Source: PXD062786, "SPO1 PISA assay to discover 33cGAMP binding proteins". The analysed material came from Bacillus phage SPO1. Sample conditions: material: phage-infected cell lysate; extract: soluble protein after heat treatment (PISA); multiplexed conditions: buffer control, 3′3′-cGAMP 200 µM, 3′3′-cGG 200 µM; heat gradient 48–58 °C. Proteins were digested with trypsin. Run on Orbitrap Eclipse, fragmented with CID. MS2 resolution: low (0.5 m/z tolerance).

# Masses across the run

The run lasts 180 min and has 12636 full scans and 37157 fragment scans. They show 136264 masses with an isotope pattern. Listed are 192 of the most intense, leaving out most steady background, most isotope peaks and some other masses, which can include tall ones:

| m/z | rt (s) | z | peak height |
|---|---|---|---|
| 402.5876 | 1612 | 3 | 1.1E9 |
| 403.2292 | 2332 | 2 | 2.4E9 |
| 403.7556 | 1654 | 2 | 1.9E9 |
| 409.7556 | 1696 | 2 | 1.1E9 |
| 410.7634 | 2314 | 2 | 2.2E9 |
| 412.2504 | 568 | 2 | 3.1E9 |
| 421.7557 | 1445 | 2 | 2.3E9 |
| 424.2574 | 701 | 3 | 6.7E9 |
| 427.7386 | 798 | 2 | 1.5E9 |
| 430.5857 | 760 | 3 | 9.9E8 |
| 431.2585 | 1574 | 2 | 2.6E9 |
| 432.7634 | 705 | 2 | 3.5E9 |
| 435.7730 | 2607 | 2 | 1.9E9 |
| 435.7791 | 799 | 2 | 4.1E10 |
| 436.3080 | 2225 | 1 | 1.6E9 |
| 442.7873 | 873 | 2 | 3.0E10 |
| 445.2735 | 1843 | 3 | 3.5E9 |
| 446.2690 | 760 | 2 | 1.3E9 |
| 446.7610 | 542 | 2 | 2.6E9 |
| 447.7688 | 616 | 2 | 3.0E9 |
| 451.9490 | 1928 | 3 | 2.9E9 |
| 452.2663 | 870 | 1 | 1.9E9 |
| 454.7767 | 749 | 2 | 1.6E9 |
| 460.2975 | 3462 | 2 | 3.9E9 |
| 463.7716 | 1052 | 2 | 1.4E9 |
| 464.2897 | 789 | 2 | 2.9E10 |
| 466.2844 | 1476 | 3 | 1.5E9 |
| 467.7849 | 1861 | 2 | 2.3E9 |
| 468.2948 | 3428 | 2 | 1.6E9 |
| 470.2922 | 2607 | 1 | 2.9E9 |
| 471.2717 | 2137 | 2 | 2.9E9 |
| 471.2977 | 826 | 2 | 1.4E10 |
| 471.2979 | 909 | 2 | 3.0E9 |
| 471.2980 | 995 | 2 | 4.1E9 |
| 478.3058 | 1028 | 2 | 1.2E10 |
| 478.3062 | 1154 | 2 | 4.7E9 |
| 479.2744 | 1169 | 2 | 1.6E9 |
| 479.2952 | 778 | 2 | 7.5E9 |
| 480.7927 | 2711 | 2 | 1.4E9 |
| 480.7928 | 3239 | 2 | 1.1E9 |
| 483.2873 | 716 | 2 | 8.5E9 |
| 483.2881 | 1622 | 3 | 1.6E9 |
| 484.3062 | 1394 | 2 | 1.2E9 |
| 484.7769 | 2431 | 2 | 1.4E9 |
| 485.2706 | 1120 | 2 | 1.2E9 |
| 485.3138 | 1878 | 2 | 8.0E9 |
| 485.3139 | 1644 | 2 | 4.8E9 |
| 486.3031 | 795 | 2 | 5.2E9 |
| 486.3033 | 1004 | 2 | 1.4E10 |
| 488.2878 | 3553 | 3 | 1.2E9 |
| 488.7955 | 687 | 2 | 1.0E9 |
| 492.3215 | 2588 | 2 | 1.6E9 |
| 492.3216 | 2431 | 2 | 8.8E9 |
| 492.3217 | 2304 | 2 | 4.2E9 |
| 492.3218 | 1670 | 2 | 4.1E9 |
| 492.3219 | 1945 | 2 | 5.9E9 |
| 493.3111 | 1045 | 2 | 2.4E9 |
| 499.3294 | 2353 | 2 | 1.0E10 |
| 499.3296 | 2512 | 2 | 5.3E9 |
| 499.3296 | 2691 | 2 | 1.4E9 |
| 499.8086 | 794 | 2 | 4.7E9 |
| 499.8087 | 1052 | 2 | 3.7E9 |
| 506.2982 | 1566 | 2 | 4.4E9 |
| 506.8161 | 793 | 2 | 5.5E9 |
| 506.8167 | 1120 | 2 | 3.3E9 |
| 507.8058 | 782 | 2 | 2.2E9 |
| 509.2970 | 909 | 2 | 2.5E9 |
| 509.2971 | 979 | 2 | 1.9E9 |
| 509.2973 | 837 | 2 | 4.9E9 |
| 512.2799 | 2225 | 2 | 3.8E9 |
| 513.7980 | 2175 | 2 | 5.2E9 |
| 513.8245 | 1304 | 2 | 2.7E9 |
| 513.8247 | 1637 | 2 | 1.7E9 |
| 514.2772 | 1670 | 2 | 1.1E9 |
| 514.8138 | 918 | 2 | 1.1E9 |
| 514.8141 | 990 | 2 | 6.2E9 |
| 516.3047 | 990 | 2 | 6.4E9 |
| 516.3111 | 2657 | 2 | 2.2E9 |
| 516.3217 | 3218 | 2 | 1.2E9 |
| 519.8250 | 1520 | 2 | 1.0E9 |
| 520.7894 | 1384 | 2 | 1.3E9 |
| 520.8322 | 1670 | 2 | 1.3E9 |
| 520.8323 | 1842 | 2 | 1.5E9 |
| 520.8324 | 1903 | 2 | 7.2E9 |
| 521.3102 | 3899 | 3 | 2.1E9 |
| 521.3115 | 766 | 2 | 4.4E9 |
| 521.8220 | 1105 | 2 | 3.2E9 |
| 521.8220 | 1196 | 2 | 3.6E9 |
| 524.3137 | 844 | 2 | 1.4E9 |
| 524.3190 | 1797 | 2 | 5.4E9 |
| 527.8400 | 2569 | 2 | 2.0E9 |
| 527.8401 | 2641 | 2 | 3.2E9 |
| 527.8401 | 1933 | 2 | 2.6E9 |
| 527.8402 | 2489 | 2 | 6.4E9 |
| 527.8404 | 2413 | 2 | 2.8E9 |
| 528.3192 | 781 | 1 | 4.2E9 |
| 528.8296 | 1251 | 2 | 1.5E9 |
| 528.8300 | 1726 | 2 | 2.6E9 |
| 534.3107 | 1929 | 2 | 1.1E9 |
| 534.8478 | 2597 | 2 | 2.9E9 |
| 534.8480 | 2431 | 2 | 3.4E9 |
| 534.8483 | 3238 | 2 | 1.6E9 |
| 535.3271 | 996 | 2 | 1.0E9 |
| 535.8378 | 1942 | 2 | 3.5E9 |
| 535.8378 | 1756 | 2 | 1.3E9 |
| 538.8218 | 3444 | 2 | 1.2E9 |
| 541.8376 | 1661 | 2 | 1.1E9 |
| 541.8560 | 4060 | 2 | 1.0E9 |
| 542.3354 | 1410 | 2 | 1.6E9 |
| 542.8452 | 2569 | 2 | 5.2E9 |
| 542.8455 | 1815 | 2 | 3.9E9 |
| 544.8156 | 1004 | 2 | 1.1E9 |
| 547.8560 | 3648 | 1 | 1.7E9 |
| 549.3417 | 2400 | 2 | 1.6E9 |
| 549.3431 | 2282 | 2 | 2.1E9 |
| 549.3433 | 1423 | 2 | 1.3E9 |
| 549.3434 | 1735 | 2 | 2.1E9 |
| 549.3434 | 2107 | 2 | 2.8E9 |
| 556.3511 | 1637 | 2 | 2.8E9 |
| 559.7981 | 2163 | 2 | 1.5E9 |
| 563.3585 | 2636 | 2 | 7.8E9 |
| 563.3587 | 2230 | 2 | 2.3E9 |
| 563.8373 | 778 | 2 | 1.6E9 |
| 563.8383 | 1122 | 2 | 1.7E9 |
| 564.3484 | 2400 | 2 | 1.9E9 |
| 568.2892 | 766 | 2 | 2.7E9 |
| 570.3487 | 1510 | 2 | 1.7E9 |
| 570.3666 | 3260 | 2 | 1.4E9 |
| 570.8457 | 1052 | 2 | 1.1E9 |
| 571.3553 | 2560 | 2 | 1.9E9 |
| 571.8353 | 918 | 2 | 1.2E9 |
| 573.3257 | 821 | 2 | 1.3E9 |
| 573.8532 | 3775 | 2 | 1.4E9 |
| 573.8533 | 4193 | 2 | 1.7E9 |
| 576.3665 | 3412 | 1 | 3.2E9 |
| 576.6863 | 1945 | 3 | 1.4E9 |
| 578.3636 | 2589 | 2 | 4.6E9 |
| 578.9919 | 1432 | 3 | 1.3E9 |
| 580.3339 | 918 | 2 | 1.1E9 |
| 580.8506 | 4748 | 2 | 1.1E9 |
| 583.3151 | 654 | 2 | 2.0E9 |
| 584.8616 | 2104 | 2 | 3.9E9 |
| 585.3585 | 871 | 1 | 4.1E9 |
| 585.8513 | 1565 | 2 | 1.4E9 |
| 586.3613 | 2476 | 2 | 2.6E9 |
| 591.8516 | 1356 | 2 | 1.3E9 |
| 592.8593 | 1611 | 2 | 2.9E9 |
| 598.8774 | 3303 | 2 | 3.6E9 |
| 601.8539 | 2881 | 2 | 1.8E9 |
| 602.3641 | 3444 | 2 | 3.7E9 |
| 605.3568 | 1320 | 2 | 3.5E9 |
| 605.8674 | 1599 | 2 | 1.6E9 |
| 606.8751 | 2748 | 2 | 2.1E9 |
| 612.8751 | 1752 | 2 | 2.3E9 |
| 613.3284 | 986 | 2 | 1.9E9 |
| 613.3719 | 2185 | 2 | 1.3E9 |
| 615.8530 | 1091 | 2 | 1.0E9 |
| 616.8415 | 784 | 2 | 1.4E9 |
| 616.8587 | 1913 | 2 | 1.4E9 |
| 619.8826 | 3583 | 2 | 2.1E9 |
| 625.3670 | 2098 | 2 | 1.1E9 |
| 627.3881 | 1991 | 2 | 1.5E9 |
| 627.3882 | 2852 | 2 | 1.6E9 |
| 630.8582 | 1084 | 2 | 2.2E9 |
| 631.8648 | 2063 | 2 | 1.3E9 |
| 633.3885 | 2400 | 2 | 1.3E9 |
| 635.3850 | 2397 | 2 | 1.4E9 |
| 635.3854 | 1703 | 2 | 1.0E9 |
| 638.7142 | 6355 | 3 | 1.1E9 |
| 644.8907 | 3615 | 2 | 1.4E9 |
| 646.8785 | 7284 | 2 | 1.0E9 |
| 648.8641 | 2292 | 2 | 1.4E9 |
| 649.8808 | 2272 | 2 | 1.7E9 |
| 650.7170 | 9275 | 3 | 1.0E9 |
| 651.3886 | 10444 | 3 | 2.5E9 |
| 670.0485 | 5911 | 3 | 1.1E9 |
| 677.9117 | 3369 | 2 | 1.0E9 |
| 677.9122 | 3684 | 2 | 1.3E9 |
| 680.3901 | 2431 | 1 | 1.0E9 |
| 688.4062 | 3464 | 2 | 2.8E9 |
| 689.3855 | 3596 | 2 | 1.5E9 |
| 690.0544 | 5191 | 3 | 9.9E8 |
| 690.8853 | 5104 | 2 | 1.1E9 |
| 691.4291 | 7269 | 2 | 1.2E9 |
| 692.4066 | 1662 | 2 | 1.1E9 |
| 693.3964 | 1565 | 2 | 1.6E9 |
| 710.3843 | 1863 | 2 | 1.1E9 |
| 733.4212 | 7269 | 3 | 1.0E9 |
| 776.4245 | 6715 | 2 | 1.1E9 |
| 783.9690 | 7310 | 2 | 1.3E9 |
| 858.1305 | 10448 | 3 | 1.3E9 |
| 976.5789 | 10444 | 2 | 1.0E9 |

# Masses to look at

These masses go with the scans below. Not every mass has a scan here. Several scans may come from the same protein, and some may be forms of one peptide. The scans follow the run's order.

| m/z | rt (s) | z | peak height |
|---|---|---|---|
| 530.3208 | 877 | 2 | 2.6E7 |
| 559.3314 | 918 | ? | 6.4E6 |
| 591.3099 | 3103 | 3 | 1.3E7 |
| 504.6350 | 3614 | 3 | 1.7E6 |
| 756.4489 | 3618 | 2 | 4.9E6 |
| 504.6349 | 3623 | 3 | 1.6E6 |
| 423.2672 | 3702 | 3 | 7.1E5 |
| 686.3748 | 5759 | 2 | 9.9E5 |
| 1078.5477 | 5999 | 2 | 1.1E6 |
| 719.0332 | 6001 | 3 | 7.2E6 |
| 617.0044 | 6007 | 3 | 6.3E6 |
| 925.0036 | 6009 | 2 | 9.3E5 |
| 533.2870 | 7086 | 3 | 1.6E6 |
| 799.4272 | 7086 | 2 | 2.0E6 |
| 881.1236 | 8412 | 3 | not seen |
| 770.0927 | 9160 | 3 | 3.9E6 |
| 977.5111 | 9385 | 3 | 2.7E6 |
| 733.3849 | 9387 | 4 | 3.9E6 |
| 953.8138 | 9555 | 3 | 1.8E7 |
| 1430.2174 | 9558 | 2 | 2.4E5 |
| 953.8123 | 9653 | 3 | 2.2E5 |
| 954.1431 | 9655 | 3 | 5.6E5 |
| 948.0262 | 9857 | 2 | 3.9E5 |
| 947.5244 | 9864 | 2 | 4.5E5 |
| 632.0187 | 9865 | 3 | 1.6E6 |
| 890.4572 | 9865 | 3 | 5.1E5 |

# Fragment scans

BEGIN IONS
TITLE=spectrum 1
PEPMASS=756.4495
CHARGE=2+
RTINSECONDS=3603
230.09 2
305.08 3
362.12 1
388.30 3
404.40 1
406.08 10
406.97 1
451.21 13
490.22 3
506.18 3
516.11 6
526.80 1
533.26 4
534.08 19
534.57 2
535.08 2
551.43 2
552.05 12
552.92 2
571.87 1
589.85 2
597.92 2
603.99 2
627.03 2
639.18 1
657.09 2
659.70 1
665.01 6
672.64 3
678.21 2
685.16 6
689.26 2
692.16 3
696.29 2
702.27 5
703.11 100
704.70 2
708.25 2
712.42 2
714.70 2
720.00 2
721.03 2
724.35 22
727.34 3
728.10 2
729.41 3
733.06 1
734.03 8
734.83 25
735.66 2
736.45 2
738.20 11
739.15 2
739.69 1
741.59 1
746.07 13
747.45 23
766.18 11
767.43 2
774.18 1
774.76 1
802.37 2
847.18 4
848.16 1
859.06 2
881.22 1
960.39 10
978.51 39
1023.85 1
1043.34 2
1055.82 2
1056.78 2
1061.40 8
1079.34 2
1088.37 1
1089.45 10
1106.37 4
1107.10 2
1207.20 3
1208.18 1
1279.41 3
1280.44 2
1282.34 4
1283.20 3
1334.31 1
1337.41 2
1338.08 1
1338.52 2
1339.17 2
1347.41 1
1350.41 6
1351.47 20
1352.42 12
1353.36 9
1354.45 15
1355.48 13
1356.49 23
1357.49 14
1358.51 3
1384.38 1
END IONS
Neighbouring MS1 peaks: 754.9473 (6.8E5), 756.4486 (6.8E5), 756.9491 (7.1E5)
Peaks accounted for:
451.21  y1+ +K(+304.21)
552.05  y2+ +T
766.18  y4+ +TL
978.51  y6+ +PD
1106.37  y7+ +Q
406.08  b1+ +(+304.21)-T
534.08  b2+ +Q
746.07  b4+ +PD
847.18  b5+ +T
960.39  b6+ +L
1061.40  b7+ +T
1089.45  y7-NH3+
516.11  b2-H2O+
729.41  b4-NH3+
1043.34  b7-H2O+
506.18  a2+
747.45  prec-H2O++
406.97  b1+ iso1
552.92  y2+ iso1
848.16  b5+ iso1
Candidates, best first: {"(+304.21)-TQPDTLTK(+304.21)": "99%"}

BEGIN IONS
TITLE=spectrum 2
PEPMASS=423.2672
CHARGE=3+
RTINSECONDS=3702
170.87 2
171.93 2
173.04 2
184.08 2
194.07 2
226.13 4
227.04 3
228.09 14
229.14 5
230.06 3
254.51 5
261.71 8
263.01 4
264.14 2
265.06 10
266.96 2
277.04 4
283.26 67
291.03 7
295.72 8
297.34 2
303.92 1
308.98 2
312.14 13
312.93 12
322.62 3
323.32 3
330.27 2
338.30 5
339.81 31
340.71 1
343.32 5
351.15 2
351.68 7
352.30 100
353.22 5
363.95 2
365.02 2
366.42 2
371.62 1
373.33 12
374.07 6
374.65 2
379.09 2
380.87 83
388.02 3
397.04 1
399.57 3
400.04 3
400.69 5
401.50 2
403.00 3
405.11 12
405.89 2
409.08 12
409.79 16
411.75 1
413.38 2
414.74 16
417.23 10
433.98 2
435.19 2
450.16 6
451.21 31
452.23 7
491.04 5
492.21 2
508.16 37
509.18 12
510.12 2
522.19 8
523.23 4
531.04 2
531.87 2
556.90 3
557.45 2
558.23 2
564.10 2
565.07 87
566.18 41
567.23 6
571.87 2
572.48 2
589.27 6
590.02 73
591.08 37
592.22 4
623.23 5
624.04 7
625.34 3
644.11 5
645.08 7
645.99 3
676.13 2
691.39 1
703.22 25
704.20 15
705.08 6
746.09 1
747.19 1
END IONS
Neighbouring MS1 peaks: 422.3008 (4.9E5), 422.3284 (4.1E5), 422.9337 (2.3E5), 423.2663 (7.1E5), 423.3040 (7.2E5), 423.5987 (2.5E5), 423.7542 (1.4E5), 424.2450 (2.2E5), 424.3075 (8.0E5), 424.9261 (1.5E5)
Peaks accounted for:
451.21  y1+ +K(+304.21)
508.16  y2+ +G
565.07  y3+ +G
283.26  y3++
339.81  y4++ +I
590.02  b3+ +(+304.21)-GEV
703.22  b4+ +I
352.30  b4++
380.87  b5++ +G
409.08  b6++ +G
417.23  prec-H2O+++
452.23  y1+ iso1
509.18  y2+ iso1
566.18  y3+ iso1
591.08  b3+ iso1
704.20  b4+ iso1
Candidates, best first: {"(+304.21)-GEVIGGK(+304.21)": "95%"}

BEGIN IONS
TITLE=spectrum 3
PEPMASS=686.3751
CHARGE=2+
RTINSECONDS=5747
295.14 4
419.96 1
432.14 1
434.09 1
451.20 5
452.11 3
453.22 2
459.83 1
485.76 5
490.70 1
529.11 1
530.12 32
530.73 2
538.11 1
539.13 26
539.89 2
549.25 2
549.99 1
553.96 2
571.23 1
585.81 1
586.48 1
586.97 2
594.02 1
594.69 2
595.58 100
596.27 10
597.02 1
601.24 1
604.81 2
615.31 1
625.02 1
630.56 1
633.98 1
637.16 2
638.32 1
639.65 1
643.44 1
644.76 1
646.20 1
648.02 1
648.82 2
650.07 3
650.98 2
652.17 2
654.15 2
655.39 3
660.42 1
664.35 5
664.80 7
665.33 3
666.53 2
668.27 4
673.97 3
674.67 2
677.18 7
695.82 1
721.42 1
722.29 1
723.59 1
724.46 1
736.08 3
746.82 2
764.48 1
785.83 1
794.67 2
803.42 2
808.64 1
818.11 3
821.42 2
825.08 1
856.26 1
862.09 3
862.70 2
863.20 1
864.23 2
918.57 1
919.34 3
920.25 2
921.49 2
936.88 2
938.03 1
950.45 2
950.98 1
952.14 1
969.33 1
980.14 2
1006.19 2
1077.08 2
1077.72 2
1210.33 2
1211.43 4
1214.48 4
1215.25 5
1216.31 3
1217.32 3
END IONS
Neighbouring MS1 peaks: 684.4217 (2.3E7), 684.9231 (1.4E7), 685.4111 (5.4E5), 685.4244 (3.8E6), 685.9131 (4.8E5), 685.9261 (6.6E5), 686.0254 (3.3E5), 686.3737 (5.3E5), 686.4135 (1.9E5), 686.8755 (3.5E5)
Peaks accounted for: nothing assigned
Candidates, best first: none found

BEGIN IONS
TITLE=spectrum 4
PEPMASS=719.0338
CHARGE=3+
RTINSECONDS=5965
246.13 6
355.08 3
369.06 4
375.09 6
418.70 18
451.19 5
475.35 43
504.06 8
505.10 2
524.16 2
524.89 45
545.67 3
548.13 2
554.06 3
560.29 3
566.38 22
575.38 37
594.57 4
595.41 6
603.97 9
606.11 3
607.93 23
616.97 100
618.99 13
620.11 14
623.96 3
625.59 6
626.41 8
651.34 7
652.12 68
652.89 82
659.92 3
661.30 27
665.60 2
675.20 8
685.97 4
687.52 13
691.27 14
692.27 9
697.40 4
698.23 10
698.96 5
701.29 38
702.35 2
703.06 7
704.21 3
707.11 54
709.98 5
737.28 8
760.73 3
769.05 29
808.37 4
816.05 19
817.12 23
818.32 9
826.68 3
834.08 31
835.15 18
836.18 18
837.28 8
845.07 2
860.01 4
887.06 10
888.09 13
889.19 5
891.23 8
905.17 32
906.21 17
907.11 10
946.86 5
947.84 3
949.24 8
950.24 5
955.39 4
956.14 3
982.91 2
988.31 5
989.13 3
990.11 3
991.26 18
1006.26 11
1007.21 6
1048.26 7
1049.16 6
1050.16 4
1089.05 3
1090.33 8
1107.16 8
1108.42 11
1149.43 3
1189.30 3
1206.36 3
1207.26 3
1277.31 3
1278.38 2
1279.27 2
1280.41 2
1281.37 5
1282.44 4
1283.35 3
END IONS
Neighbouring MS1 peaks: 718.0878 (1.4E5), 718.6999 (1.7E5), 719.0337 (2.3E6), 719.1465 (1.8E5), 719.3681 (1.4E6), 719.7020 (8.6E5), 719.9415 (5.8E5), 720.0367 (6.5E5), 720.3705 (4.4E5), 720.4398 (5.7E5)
Peaks accounted for:
375.09  y3+ +EAR
504.06  y4+ +E
618.99  y5+ +D
834.08  y7+ +NT
905.17  y8+ +A
1006.26  y9+ +T
1107.16  y10+ +T
554.06  y10++
1206.36  y11+ +V
603.97  y11++
623.96  b3+ +(+304.21)-GM(+15.99)D
737.28  b4+ +I
418.70  b5++ +V
949.24  b6+ +I
475.35  b6++
1048.26  b7+ +V
524.89  b7++
1149.43  b8+ +T
575.38  b8++
661.30  b10++ +TA
769.05  b12++ +NT
891.23  b14++ +DE
991.26  b16++ +EA
816.05  y7-H2O+
1090.33  y10-NH3+
606.11  b3-H2O+
566.38  b8-H2O++
616.97  b9-H2O++
652.12  b10-H2O++
817.12  y7-NH3+ or b13-H2O++
888.09  y8-NH3+ or y16-H2O++
505.10  y4+ iso1
835.15  y7+ iso1
906.21  y8+ iso1
950.24  b6+ iso1
1007.21  y9+ iso1
Candidates, best first: {"(+304.21)-GM(+15.99)DIVIVTTANTDEEAR": "99%"}

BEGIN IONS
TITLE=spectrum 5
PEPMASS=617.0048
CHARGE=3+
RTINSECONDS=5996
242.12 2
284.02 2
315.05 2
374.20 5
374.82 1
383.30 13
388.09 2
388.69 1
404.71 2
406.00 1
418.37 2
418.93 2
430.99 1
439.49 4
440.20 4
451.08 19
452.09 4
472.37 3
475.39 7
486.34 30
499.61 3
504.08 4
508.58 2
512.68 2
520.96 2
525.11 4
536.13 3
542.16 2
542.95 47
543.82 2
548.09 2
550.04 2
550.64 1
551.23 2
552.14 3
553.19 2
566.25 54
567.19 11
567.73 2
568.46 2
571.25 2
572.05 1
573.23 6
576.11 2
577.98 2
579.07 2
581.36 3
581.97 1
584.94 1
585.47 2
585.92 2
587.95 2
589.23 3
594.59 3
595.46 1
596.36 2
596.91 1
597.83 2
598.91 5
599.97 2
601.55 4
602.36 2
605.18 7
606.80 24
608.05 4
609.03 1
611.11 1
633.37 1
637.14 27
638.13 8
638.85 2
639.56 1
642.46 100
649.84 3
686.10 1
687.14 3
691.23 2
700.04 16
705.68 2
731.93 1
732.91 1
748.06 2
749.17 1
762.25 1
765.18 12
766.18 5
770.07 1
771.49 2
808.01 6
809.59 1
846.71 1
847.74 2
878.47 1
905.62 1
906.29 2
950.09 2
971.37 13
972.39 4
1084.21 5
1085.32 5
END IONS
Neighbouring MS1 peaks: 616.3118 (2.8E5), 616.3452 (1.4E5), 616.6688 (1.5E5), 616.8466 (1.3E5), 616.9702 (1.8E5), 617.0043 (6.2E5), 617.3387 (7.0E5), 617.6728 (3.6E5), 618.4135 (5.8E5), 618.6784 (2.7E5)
Peaks accounted for:
451.08  y1+ +K(+304.21)
566.25  y2+ +D
637.14  y3+ +A
765.18  y4+ +Q
383.30  y4++
971.37  b5+
486.34  b5++
1084.21  b6+ +L
542.95  b6++
606.80  b7++ +Q
700.04  b9++ +AD
642.46  b8++ or y8++
452.09  y1+ iso1
567.19  y2+ iso1
638.13  y3+ iso1
766.18  y4+ iso1
972.39  b5+ iso1
Candidates, best first: {"(+304.21)-LM(+15.99)DQYLQADK(+304.21)": "99%"}

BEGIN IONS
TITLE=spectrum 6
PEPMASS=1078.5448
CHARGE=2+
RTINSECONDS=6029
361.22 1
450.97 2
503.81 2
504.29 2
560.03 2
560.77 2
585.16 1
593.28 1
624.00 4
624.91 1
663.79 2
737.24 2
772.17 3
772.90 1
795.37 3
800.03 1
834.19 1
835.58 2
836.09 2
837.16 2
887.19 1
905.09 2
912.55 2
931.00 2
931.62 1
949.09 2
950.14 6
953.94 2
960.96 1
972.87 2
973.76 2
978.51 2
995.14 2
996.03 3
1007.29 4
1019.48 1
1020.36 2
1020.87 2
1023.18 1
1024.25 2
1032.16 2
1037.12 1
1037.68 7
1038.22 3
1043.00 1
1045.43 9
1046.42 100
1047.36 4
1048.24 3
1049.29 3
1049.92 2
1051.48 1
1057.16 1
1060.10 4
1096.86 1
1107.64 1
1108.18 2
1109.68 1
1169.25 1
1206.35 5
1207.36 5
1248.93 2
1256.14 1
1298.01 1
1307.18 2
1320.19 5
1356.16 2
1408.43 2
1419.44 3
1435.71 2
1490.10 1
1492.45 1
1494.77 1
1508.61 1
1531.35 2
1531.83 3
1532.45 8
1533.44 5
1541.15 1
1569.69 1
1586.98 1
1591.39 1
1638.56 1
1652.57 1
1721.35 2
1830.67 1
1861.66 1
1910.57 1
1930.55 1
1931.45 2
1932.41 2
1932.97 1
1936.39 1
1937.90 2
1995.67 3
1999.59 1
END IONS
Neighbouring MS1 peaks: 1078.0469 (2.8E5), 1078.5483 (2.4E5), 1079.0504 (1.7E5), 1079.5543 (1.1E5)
Peaks accounted for:
905.09  y8+
1206.35  y11+ +VTT
624.00  b3+ +(+304.21)-GM(+15.99)D
737.24  b4+ +I
836.09  b5+ +V
624.91  b3+ iso1
Candidates, best first: {"(+304.21)-GM(+15.99)DIVIVTTANTDEEAR as its M+1 isotope": "55%", "none of these": "45%"}

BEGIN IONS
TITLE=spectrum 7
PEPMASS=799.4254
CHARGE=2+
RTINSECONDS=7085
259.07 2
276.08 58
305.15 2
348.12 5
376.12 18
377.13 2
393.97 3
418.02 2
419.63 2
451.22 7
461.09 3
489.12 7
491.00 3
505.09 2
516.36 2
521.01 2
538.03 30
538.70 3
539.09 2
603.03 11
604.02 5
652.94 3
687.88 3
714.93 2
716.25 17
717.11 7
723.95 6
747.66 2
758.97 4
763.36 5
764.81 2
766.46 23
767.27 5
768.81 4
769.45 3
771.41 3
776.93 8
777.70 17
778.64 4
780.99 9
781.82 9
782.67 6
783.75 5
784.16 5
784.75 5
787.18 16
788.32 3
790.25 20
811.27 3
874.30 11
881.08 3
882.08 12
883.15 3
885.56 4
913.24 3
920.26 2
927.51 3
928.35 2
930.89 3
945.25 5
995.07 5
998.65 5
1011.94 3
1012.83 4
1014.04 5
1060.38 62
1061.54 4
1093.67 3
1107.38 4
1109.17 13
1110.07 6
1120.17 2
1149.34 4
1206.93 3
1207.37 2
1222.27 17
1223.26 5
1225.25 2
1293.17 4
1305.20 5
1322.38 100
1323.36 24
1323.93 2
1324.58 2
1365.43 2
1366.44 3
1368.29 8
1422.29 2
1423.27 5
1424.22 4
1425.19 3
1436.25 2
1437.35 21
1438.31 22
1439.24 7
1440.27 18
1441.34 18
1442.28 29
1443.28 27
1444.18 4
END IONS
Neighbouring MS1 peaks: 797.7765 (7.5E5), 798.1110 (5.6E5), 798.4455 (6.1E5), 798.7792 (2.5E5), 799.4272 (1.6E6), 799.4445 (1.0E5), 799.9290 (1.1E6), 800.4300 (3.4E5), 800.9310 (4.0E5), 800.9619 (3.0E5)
Peaks accounted for:
276.08  y2+ +TR
538.03  y4+ +FD
652.94  y5+ +D
723.95  y6+ +A
882.08  y8+ +AS
1109.17  y10+ +NL
1222.27  y11+ +I
376.12  b1+ +(+304.21)-A
489.12  b2+ +I
603.03  b3+ +N
716.25  b4+ +L
787.18  b5+ +A
874.30  b6+ +S
945.25  b7+ +A
1060.38  b8+ +D
1207.37  b9+ +F
1322.38  b10+ +D
521.01  y4-NH3+
348.12  a1+
461.09  a2+
790.25  prec-H2O++
377.13  b1+ iso1
604.02  b3+ iso1
717.11  b4+ iso1
788.32  b5+ iso1
883.15  y8+ iso1
1061.54  b8+ iso1
1110.07  y10+ iso1
1223.26  y11+ iso1
1323.36  b10+ iso1
Candidates, best first: {"(+304.21)-AINLASADFDTR": "99%"}

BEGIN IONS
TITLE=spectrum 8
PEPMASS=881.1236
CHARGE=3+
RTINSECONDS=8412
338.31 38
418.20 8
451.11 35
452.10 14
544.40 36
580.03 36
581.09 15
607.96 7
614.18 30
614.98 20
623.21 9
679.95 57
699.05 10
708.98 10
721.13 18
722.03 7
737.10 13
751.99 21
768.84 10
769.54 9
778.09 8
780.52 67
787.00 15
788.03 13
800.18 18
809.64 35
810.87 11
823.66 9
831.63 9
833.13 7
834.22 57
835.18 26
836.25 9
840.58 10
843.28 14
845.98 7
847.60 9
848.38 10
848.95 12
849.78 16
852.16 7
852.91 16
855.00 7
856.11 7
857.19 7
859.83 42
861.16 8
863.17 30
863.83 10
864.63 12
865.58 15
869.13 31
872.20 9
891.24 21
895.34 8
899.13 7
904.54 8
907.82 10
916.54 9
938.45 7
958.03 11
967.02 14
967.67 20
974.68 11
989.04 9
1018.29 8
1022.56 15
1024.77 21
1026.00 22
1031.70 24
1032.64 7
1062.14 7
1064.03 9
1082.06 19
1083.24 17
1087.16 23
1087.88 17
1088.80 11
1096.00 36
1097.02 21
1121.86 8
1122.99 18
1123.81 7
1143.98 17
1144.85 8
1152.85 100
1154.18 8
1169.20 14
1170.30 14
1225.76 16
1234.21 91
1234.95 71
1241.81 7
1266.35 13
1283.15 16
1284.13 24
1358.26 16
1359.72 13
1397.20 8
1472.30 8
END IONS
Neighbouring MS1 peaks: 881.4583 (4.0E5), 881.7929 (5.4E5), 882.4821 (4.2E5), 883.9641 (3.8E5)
Peaks accounted for:
451.11  y3+ +LYR
580.03  y4+ +E
708.98  y5+ +E
938.45  y7+ +QT
1169.20  y10+ +SGS
699.05  y12++ +IN
778.09  y14++ +SA
904.54  y17++ +GPV
607.96  b3+ +(+304.21)-SSE
721.13  b4+ +I
834.22  b5+ +I
891.24  b6+ +G
679.95  b11++
780.52  b13++ +NS
852.16  b15++ +GS
916.54  b16++ +Q
967.02  b17++ +T
1096.00  b19++ +EE
1152.85  b20++ +L
1234.21  b21++ +Y
895.34  y17-H2O++
1082.06  y20++ or y9+
452.10  y3+ iso1
581.09  y4+ iso1
722.03  b4+ iso1
835.18  b5+ iso1
Candidates, best first: {"(+304.21)-SSEIIGPVSAINSGSQTEELYR": "99%"}

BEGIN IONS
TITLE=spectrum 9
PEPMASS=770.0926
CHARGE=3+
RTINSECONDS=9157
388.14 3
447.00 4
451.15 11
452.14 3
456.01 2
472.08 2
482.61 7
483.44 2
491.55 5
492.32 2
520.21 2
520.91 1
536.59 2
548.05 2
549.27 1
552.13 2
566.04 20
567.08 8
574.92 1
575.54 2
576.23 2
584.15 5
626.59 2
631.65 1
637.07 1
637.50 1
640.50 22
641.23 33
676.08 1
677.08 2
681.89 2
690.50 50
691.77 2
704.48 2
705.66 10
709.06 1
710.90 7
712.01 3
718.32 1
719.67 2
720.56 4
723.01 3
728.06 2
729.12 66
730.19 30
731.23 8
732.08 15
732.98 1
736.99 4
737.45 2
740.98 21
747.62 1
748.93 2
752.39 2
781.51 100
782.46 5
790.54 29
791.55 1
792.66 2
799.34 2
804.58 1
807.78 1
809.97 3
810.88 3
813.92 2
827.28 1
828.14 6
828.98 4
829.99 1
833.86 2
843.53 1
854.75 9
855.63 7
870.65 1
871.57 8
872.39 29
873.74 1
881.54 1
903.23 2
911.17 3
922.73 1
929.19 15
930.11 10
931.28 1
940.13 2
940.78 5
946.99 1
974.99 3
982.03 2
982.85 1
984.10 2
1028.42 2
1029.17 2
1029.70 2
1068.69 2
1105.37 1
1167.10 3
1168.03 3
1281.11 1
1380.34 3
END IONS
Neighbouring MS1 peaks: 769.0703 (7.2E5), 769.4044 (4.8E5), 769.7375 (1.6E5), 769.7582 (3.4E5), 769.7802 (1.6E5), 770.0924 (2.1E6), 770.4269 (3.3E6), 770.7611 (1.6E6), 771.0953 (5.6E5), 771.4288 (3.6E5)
Peaks accounted for:
451.15  y1+ +K(+304.21)
566.04  y2+ +D
729.12  y3+ +Y
828.14  y4+ +V
1028.42  y6+ +VT
813.92  y12++
520.21  b7++
584.15  b8++ +Q
641.23  b9++ +L
690.50  b10++ +V
790.54  b12++ +TV
872.39  b13++ +Y
781.51  b12-H2O++
732.08  b11-H2O++ or b11-NH3++
740.98  b11++ or y11-H2O++
929.19  y5+ or b14++
452.14  y1+ iso1
567.08  y2+ iso1
730.19  y3+ iso1
Candidates, best first: {"(+304.21)-DVYQTAGQLVTVYDK(+304.21)": "99%"}

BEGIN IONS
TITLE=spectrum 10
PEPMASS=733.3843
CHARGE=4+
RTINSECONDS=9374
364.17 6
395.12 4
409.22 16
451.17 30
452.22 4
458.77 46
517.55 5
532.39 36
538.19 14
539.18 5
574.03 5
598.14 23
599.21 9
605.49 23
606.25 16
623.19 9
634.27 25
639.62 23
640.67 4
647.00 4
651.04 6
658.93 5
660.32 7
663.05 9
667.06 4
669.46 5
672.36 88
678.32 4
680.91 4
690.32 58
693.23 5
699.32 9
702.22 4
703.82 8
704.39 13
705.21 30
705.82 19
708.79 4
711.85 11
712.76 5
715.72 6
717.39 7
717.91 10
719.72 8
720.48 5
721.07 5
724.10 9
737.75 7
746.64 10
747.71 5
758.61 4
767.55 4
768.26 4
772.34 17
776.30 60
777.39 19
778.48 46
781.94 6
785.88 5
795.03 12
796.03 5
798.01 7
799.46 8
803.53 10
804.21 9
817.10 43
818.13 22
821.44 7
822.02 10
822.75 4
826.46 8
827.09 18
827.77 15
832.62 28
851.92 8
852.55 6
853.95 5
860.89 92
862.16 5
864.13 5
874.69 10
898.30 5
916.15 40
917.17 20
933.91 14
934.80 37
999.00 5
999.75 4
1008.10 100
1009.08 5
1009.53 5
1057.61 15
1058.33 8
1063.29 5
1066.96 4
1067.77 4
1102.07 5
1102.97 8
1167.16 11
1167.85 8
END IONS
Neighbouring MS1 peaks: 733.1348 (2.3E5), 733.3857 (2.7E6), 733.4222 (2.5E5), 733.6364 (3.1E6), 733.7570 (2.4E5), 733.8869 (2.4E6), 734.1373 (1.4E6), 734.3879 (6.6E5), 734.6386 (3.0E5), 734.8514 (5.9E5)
Peaks accounted for:
451.17  y1+ +K(+304.21)
598.14  y2+ +F
639.62  y8++
690.32  y9++ +T
746.64  y10++ +I
804.21  y11++ +N
832.62  y12++ +G
860.89  y13++ +G
934.80  y14++ +M(+15.99)
1008.10  y15++ +F
672.36  y15+++
1057.61  y16++ +V
705.21  y16+++
817.10  b5+
916.15  b6+ +V
458.77  b6++
1063.29  b7+ +F
663.05  b10++ +M(+15.99)GG
719.72  b11++ +N
776.30  b12++ +I
827.09  b13++ +T
1066.96  b17++
1167.16  b19++ +AE
851.92  y13-H2O++
898.30  b6-H2O+
532.39  b7++ or b2+
452.22  y1+ iso1
599.21  y2+ iso1
818.13  b5+ iso1
917.17  b6+ iso1
Candidates, best first: {"(+304.21)-QVDGIVFM(+15.99)GGNITDEHVAEFK(+304.21)": "99%"}

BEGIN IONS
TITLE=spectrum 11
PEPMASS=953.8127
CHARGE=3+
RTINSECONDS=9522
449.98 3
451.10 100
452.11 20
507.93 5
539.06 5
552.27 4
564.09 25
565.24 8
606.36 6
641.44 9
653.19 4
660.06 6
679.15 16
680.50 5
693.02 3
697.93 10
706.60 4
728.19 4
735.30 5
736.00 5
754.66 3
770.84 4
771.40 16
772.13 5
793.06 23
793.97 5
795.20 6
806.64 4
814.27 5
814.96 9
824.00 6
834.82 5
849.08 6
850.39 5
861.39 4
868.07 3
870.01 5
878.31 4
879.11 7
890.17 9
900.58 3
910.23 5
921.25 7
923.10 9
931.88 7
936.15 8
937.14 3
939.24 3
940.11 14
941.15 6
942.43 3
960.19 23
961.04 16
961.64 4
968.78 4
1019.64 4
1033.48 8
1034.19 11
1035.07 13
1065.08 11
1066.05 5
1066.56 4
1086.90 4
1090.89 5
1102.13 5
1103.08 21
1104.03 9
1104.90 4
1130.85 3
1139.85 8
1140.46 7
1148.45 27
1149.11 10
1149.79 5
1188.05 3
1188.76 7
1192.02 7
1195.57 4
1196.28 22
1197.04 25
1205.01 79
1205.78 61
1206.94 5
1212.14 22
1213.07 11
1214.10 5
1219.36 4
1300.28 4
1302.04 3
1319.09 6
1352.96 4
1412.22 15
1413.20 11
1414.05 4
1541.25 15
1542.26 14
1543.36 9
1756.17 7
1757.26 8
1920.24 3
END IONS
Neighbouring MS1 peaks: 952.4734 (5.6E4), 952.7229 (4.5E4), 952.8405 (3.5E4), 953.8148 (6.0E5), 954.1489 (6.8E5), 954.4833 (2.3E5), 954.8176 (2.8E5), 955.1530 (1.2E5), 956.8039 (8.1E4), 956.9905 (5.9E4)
Peaks accounted for:
451.10  y1+ +K(+304.21)
564.09  y2+ +I
679.15  y3+ +D
793.06  y4+ +N
940.11  y5+ +F
824.00  y11++
849.08  b5+
936.15  b6+ +S
1065.08  b7+ +E
1212.14  b8+ +F
1412.22  b10+ +SL
706.60  b10++
1541.25  b11+ +E
960.19  b14++ +SQY
1034.19  b15++ +F
1148.45  b17++ +ND
1205.01  b18++ +I
923.10  y5-NH3+
1300.28  y8-H2O+
641.44  b9-H2O++ or b9-NH3++
697.93  b10-H2O++ or b10-NH3++
814.96  b12++ or y11-H2O++
452.11  y1+ iso1
565.24  y2+ iso1
793.97  y4+ iso1
937.14  b6+ iso1
941.15  y5+ iso1
1066.05  b7+ iso1
1213.07  b8+ iso1
1413.20  b10+ iso1
1542.26  b11+ iso1
Candidates, best first: {"(+304.21)-SNTQNSEFSLESQYFNDIK(+304.21)": "99%"}

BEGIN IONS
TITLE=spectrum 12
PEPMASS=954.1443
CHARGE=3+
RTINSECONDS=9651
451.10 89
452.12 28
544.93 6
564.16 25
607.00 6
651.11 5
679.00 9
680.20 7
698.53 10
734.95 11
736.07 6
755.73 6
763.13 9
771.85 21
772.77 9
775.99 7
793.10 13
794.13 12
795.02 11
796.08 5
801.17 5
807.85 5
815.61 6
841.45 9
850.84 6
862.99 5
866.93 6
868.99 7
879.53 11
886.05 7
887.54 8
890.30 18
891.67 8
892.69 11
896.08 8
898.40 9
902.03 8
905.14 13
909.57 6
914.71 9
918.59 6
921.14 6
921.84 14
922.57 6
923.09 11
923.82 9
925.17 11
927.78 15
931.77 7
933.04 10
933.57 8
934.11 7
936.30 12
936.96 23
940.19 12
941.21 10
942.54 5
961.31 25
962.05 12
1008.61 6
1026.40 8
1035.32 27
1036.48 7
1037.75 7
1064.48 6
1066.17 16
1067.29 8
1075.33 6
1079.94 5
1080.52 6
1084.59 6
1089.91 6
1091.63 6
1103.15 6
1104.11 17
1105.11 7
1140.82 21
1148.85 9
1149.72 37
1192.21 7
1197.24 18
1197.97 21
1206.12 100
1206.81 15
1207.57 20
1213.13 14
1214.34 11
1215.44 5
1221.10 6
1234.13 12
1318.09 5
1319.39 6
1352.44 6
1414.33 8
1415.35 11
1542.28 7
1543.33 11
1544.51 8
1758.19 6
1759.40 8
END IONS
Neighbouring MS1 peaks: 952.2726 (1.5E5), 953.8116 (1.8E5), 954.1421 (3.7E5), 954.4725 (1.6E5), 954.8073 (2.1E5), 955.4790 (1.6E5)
Peaks accounted for:
451.10  y1+ +K(+304.21)
564.16  y2+ +I
679.00  y3+ +D
793.10  y4+ +N
940.19  y5+ +F
1103.15  y6+ +Y
962.05  y13++
936.96  b6+
1066.17  b7+ +E
1213.13  b8+ +F
1542.28  b11+ +SLE
879.53  b13++ +SQ
1148.85  b17++
771.85  b11++ or y10-H2O++
452.12  y1+ iso1
1067.29  b7+ iso1
Candidates, best first: {"(+304.21)-SN(+0.98)TQNSEFSLESQYFNDIK(+304.21)": "45%", "(+304.21)-SNTQN(+0.98)SEFSLESQYFNDIK(+304.21)": "35%", "(+304.21)-SNTQ(+0.98)NSEFSLESQYFNDIK(+304.21)": "15%"}

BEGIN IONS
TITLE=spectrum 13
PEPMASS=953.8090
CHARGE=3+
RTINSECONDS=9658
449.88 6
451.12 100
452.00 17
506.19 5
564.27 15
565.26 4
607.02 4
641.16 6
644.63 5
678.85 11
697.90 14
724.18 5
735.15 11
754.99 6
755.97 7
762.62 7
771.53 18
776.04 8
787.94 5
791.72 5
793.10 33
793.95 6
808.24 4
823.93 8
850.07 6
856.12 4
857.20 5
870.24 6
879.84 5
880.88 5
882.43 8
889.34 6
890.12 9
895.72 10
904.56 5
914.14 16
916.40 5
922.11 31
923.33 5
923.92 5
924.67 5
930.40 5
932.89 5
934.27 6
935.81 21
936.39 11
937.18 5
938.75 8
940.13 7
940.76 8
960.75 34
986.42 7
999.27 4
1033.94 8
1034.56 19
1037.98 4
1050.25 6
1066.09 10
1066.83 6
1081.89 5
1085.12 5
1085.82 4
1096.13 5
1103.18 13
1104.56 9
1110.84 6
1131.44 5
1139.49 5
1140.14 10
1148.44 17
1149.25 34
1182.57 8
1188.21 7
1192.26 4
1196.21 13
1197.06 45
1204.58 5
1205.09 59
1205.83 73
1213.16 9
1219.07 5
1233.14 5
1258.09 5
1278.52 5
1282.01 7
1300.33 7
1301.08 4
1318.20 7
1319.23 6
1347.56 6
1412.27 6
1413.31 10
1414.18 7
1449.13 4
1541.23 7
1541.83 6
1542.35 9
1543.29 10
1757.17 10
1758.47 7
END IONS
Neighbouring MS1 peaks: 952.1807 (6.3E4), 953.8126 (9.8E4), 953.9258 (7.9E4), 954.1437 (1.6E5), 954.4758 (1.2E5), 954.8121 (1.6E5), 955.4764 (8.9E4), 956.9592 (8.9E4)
Same precursor as scan 11, but 2 min later. Recurring here: scan 11's b6+, b15++, b17++, b18++, y1+, y2+ and y4+.
Peaks accounted for:
451.12  y1+ +K(+304.21)
564.27  y2+ +I
793.10  y4+ +ND
1103.18  y6+ +YF
724.18  y9++ +ESQ
506.19  b2+ +(+304.21)-SN
735.15  b4+ +TQ
936.39  b6+ +NS
771.53  b11++
960.75  b14++ +SQY
1033.94  b15++ +F
1148.44  b17++ +ND
1205.09  b18++ +I
697.90  b10-H2O++
1196.21  b18-H2O++
452.00  y1+ iso1
565.26  y2+ iso1
793.95  y4+ iso1
Candidates, best first: {"(+304.21)-SNTQNSEFSLESQYFNDIK(+304.21)": "99%"}

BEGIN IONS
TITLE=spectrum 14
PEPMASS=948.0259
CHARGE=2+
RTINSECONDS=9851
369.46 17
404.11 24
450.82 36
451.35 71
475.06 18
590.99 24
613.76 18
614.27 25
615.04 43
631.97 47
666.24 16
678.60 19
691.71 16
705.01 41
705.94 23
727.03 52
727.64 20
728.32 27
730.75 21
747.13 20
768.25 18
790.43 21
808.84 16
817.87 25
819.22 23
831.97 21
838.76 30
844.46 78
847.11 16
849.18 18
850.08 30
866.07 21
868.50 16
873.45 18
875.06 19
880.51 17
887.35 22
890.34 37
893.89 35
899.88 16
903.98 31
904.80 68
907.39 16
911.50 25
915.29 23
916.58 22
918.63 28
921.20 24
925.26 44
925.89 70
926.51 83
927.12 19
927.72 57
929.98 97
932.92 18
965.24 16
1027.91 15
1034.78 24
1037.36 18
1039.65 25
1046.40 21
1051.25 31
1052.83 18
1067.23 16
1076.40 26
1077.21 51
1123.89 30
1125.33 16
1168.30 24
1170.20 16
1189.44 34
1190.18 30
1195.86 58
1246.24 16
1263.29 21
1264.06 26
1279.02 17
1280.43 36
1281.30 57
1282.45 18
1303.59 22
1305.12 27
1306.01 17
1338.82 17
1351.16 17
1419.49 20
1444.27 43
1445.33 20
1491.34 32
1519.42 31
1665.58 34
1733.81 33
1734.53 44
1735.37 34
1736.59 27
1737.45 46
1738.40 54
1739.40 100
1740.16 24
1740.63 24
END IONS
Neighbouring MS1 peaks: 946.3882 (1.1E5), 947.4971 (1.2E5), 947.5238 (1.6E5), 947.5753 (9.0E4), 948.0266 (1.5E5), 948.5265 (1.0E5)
Peaks accounted for:
450.82  y1+ +K(+304.21)
614.27  y2+ +Y
727.03  y3+ +I
1076.40  y6+ +SFD
1189.44  y7+ +L
1419.49  y9+ +DD
475.06  b2+ +(+304.21)-AV
705.01  b4+ +DD
1280.43  b9+
705.94  b4+ iso1
Candidates, best first: {"(+304.21)-AVDDLSFDIYK(+304.21) as its M+1 isotope": "65%", "none of these": "35%"}

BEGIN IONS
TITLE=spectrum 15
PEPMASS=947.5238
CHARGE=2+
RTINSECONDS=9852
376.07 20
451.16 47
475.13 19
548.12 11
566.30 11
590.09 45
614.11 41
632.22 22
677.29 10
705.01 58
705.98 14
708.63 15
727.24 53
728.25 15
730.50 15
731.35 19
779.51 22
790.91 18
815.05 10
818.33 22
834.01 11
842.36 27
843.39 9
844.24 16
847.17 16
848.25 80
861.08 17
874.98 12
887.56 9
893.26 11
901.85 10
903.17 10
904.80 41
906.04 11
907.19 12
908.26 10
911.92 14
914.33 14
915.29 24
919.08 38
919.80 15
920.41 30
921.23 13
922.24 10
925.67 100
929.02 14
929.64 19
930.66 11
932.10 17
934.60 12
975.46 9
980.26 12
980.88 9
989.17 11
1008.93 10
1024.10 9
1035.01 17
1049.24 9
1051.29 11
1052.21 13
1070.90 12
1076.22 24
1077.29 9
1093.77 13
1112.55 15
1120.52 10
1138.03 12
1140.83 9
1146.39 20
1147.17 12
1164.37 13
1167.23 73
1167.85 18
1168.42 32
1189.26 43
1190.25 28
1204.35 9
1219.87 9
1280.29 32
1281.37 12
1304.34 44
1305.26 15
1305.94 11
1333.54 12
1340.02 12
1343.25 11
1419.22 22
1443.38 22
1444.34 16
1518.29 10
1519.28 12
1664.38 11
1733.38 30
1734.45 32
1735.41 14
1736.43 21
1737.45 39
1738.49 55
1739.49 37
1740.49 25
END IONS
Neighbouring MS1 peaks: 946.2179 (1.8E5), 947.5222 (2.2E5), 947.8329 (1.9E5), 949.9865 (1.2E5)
Peaks accounted for:
451.16  y1+ +K(+304.21)
614.11  y2+ +Y
727.24  y3+ +I
842.36  y4+ +D
989.17  y5+ +F
1076.22  y6+ +S
1189.26  y7+ +L
1304.34  y8+ +D
376.07  b1+ +(+304.21)-A
475.13  b2+ +V
590.09  b3+ +D
705.01  b4+ +D
818.33  b5+ +L
1052.21  b7+ +SF
1167.23  b8+ +D
1280.29  b9+ +I
1443.38  b10+ +Y
705.98  b4+ iso1
728.25  y3+ iso1
843.39  y4+ iso1
1077.29  y6+ iso1
1190.25  y7+ iso1
1281.37  b9+ iso1
1305.26  y8+ iso1
1444.34  b10+ iso1
Candidates, best first: {"(+304.21)-AVDDLSFDIYK(+304.21)": "99%"}

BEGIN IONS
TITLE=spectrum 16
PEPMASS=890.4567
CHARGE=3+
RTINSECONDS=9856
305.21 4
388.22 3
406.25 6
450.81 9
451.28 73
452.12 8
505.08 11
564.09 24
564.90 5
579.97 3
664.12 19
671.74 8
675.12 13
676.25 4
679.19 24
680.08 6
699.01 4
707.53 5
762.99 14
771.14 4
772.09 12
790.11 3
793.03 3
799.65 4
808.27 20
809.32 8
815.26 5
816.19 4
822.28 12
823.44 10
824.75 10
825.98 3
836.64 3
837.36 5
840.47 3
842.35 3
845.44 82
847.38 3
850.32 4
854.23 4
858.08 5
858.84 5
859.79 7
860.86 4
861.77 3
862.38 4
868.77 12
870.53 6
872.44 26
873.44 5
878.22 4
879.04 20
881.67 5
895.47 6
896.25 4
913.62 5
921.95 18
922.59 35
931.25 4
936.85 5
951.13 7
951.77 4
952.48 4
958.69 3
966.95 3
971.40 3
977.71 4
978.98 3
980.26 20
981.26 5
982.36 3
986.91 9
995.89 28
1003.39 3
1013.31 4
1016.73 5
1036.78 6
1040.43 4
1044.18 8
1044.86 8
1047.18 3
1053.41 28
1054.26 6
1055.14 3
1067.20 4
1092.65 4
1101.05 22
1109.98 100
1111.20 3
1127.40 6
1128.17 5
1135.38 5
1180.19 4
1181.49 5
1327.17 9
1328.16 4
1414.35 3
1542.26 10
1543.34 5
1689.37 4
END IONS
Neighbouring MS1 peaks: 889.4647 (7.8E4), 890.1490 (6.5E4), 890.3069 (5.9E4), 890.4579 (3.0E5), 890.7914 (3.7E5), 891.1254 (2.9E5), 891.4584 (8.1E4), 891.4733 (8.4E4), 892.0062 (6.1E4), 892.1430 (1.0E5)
Peaks accounted for:
451.28  y1+ +K(+304.21)
564.09  y2+ +L
679.19  y3+ +D
808.27  y4+ +E
879.04  y5+ +A
980.26  y6+ +T
1127.40  y7+ +F
671.74  y9++ +SQ
859.79  y12++ +DNM(+15.99)
505.08  b2+ +(+304.21)-TV
675.12  b4+ +GL
822.28  b5+ +F
1327.17  b9+
664.12  b9++
1414.35  b10+ +S
1542.26  b11+ +Q
772.09  b11++
845.44  b12++ +F
931.25  b14++ +TA
995.89  b15++ +E
1053.41  b16++ +D
1109.98  b17++ +L
922.59  b14-H2O++
986.91  b15-H2O++
1044.18  b16-H2O++
1101.05  b17-H2O++
452.12  y1+ iso1
564.90  y2+ iso1
676.25  b4+ iso1
680.08  y3+ iso1
809.32  y4+ iso1
981.26  y6+ iso1
1328.16  b9+ iso1
1543.34  b11+ iso1
Candidates, best first: {"(+304.21)-TVGLFEDNM(+15.99)SQFTAEDLK(+304.21)": "99%"}

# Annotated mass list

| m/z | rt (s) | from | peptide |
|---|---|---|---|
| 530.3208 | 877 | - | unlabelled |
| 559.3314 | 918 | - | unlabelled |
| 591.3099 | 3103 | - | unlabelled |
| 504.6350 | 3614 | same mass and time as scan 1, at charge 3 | (+304.21)-TQPDTLTK(+304.21) |
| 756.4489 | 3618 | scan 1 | (+304.21)-TQPDTLTK(+304.21) |
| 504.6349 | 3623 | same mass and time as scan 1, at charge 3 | (+304.21)-TQPDTLTK(+304.21) |
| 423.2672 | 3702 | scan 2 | (+304.21)-GEVIGGK(+304.21) |
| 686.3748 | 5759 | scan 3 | unlabelled |
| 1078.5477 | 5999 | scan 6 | (+304.21)-GM(+15.99)DIVIVTTANTDEEAR as its M+1 isotope (uncertain) |
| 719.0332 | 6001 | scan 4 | (+304.21)-GM(+15.99)DIVIVTTANTDEEAR |
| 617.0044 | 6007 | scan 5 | (+304.21)-LM(+15.99)DQYLQADK(+304.21) |
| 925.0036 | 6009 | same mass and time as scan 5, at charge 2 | (+304.21)-LM(+15.99)DQYLQADK(+304.21) |
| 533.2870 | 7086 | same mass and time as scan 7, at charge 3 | (+304.21)-AINLASADFDTR |
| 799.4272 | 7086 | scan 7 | (+304.21)-AINLASADFDTR |
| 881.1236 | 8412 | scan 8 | (+304.21)-SSEIIGPVSAINSGSQTEELYR |
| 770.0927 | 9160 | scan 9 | (+304.21)-DVYQTAGQLVTVYDK(+304.21) |
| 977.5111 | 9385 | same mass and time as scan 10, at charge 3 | (+304.21)-QVDGIVFM(+15.99)GGNITDEHVAEFK(+304.21) |
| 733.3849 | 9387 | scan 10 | (+304.21)-QVDGIVFM(+15.99)GGNITDEHVAEFK(+304.21) |
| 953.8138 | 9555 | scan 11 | (+304.21)-SNTQNSEFSLESQYFNDIK(+304.21) |
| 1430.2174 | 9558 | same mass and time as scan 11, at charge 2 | (+304.21)-SNTQNSEFSLESQYFNDIK(+304.21) |
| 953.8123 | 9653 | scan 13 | (+304.21)-SNTQNSEFSLESQYFNDIK(+304.21) |
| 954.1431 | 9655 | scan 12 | (+304.21)-SN(+0.98)TQNSEFSLESQYFNDIK(+304.21) (site uncertain) |
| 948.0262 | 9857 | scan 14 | (+304.21)-AVDDLSFDIYK(+304.21) as its M+1 isotope (uncertain) |
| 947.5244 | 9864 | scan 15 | (+304.21)-AVDDLSFDIYK(+304.21) |
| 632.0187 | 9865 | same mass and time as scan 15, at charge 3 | (+304.21)-AVDDLSFDIYK(+304.21) |
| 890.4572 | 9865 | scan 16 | (+304.21)-TVGLFEDNM(+15.99)SQFTAEDLK(+304.21) |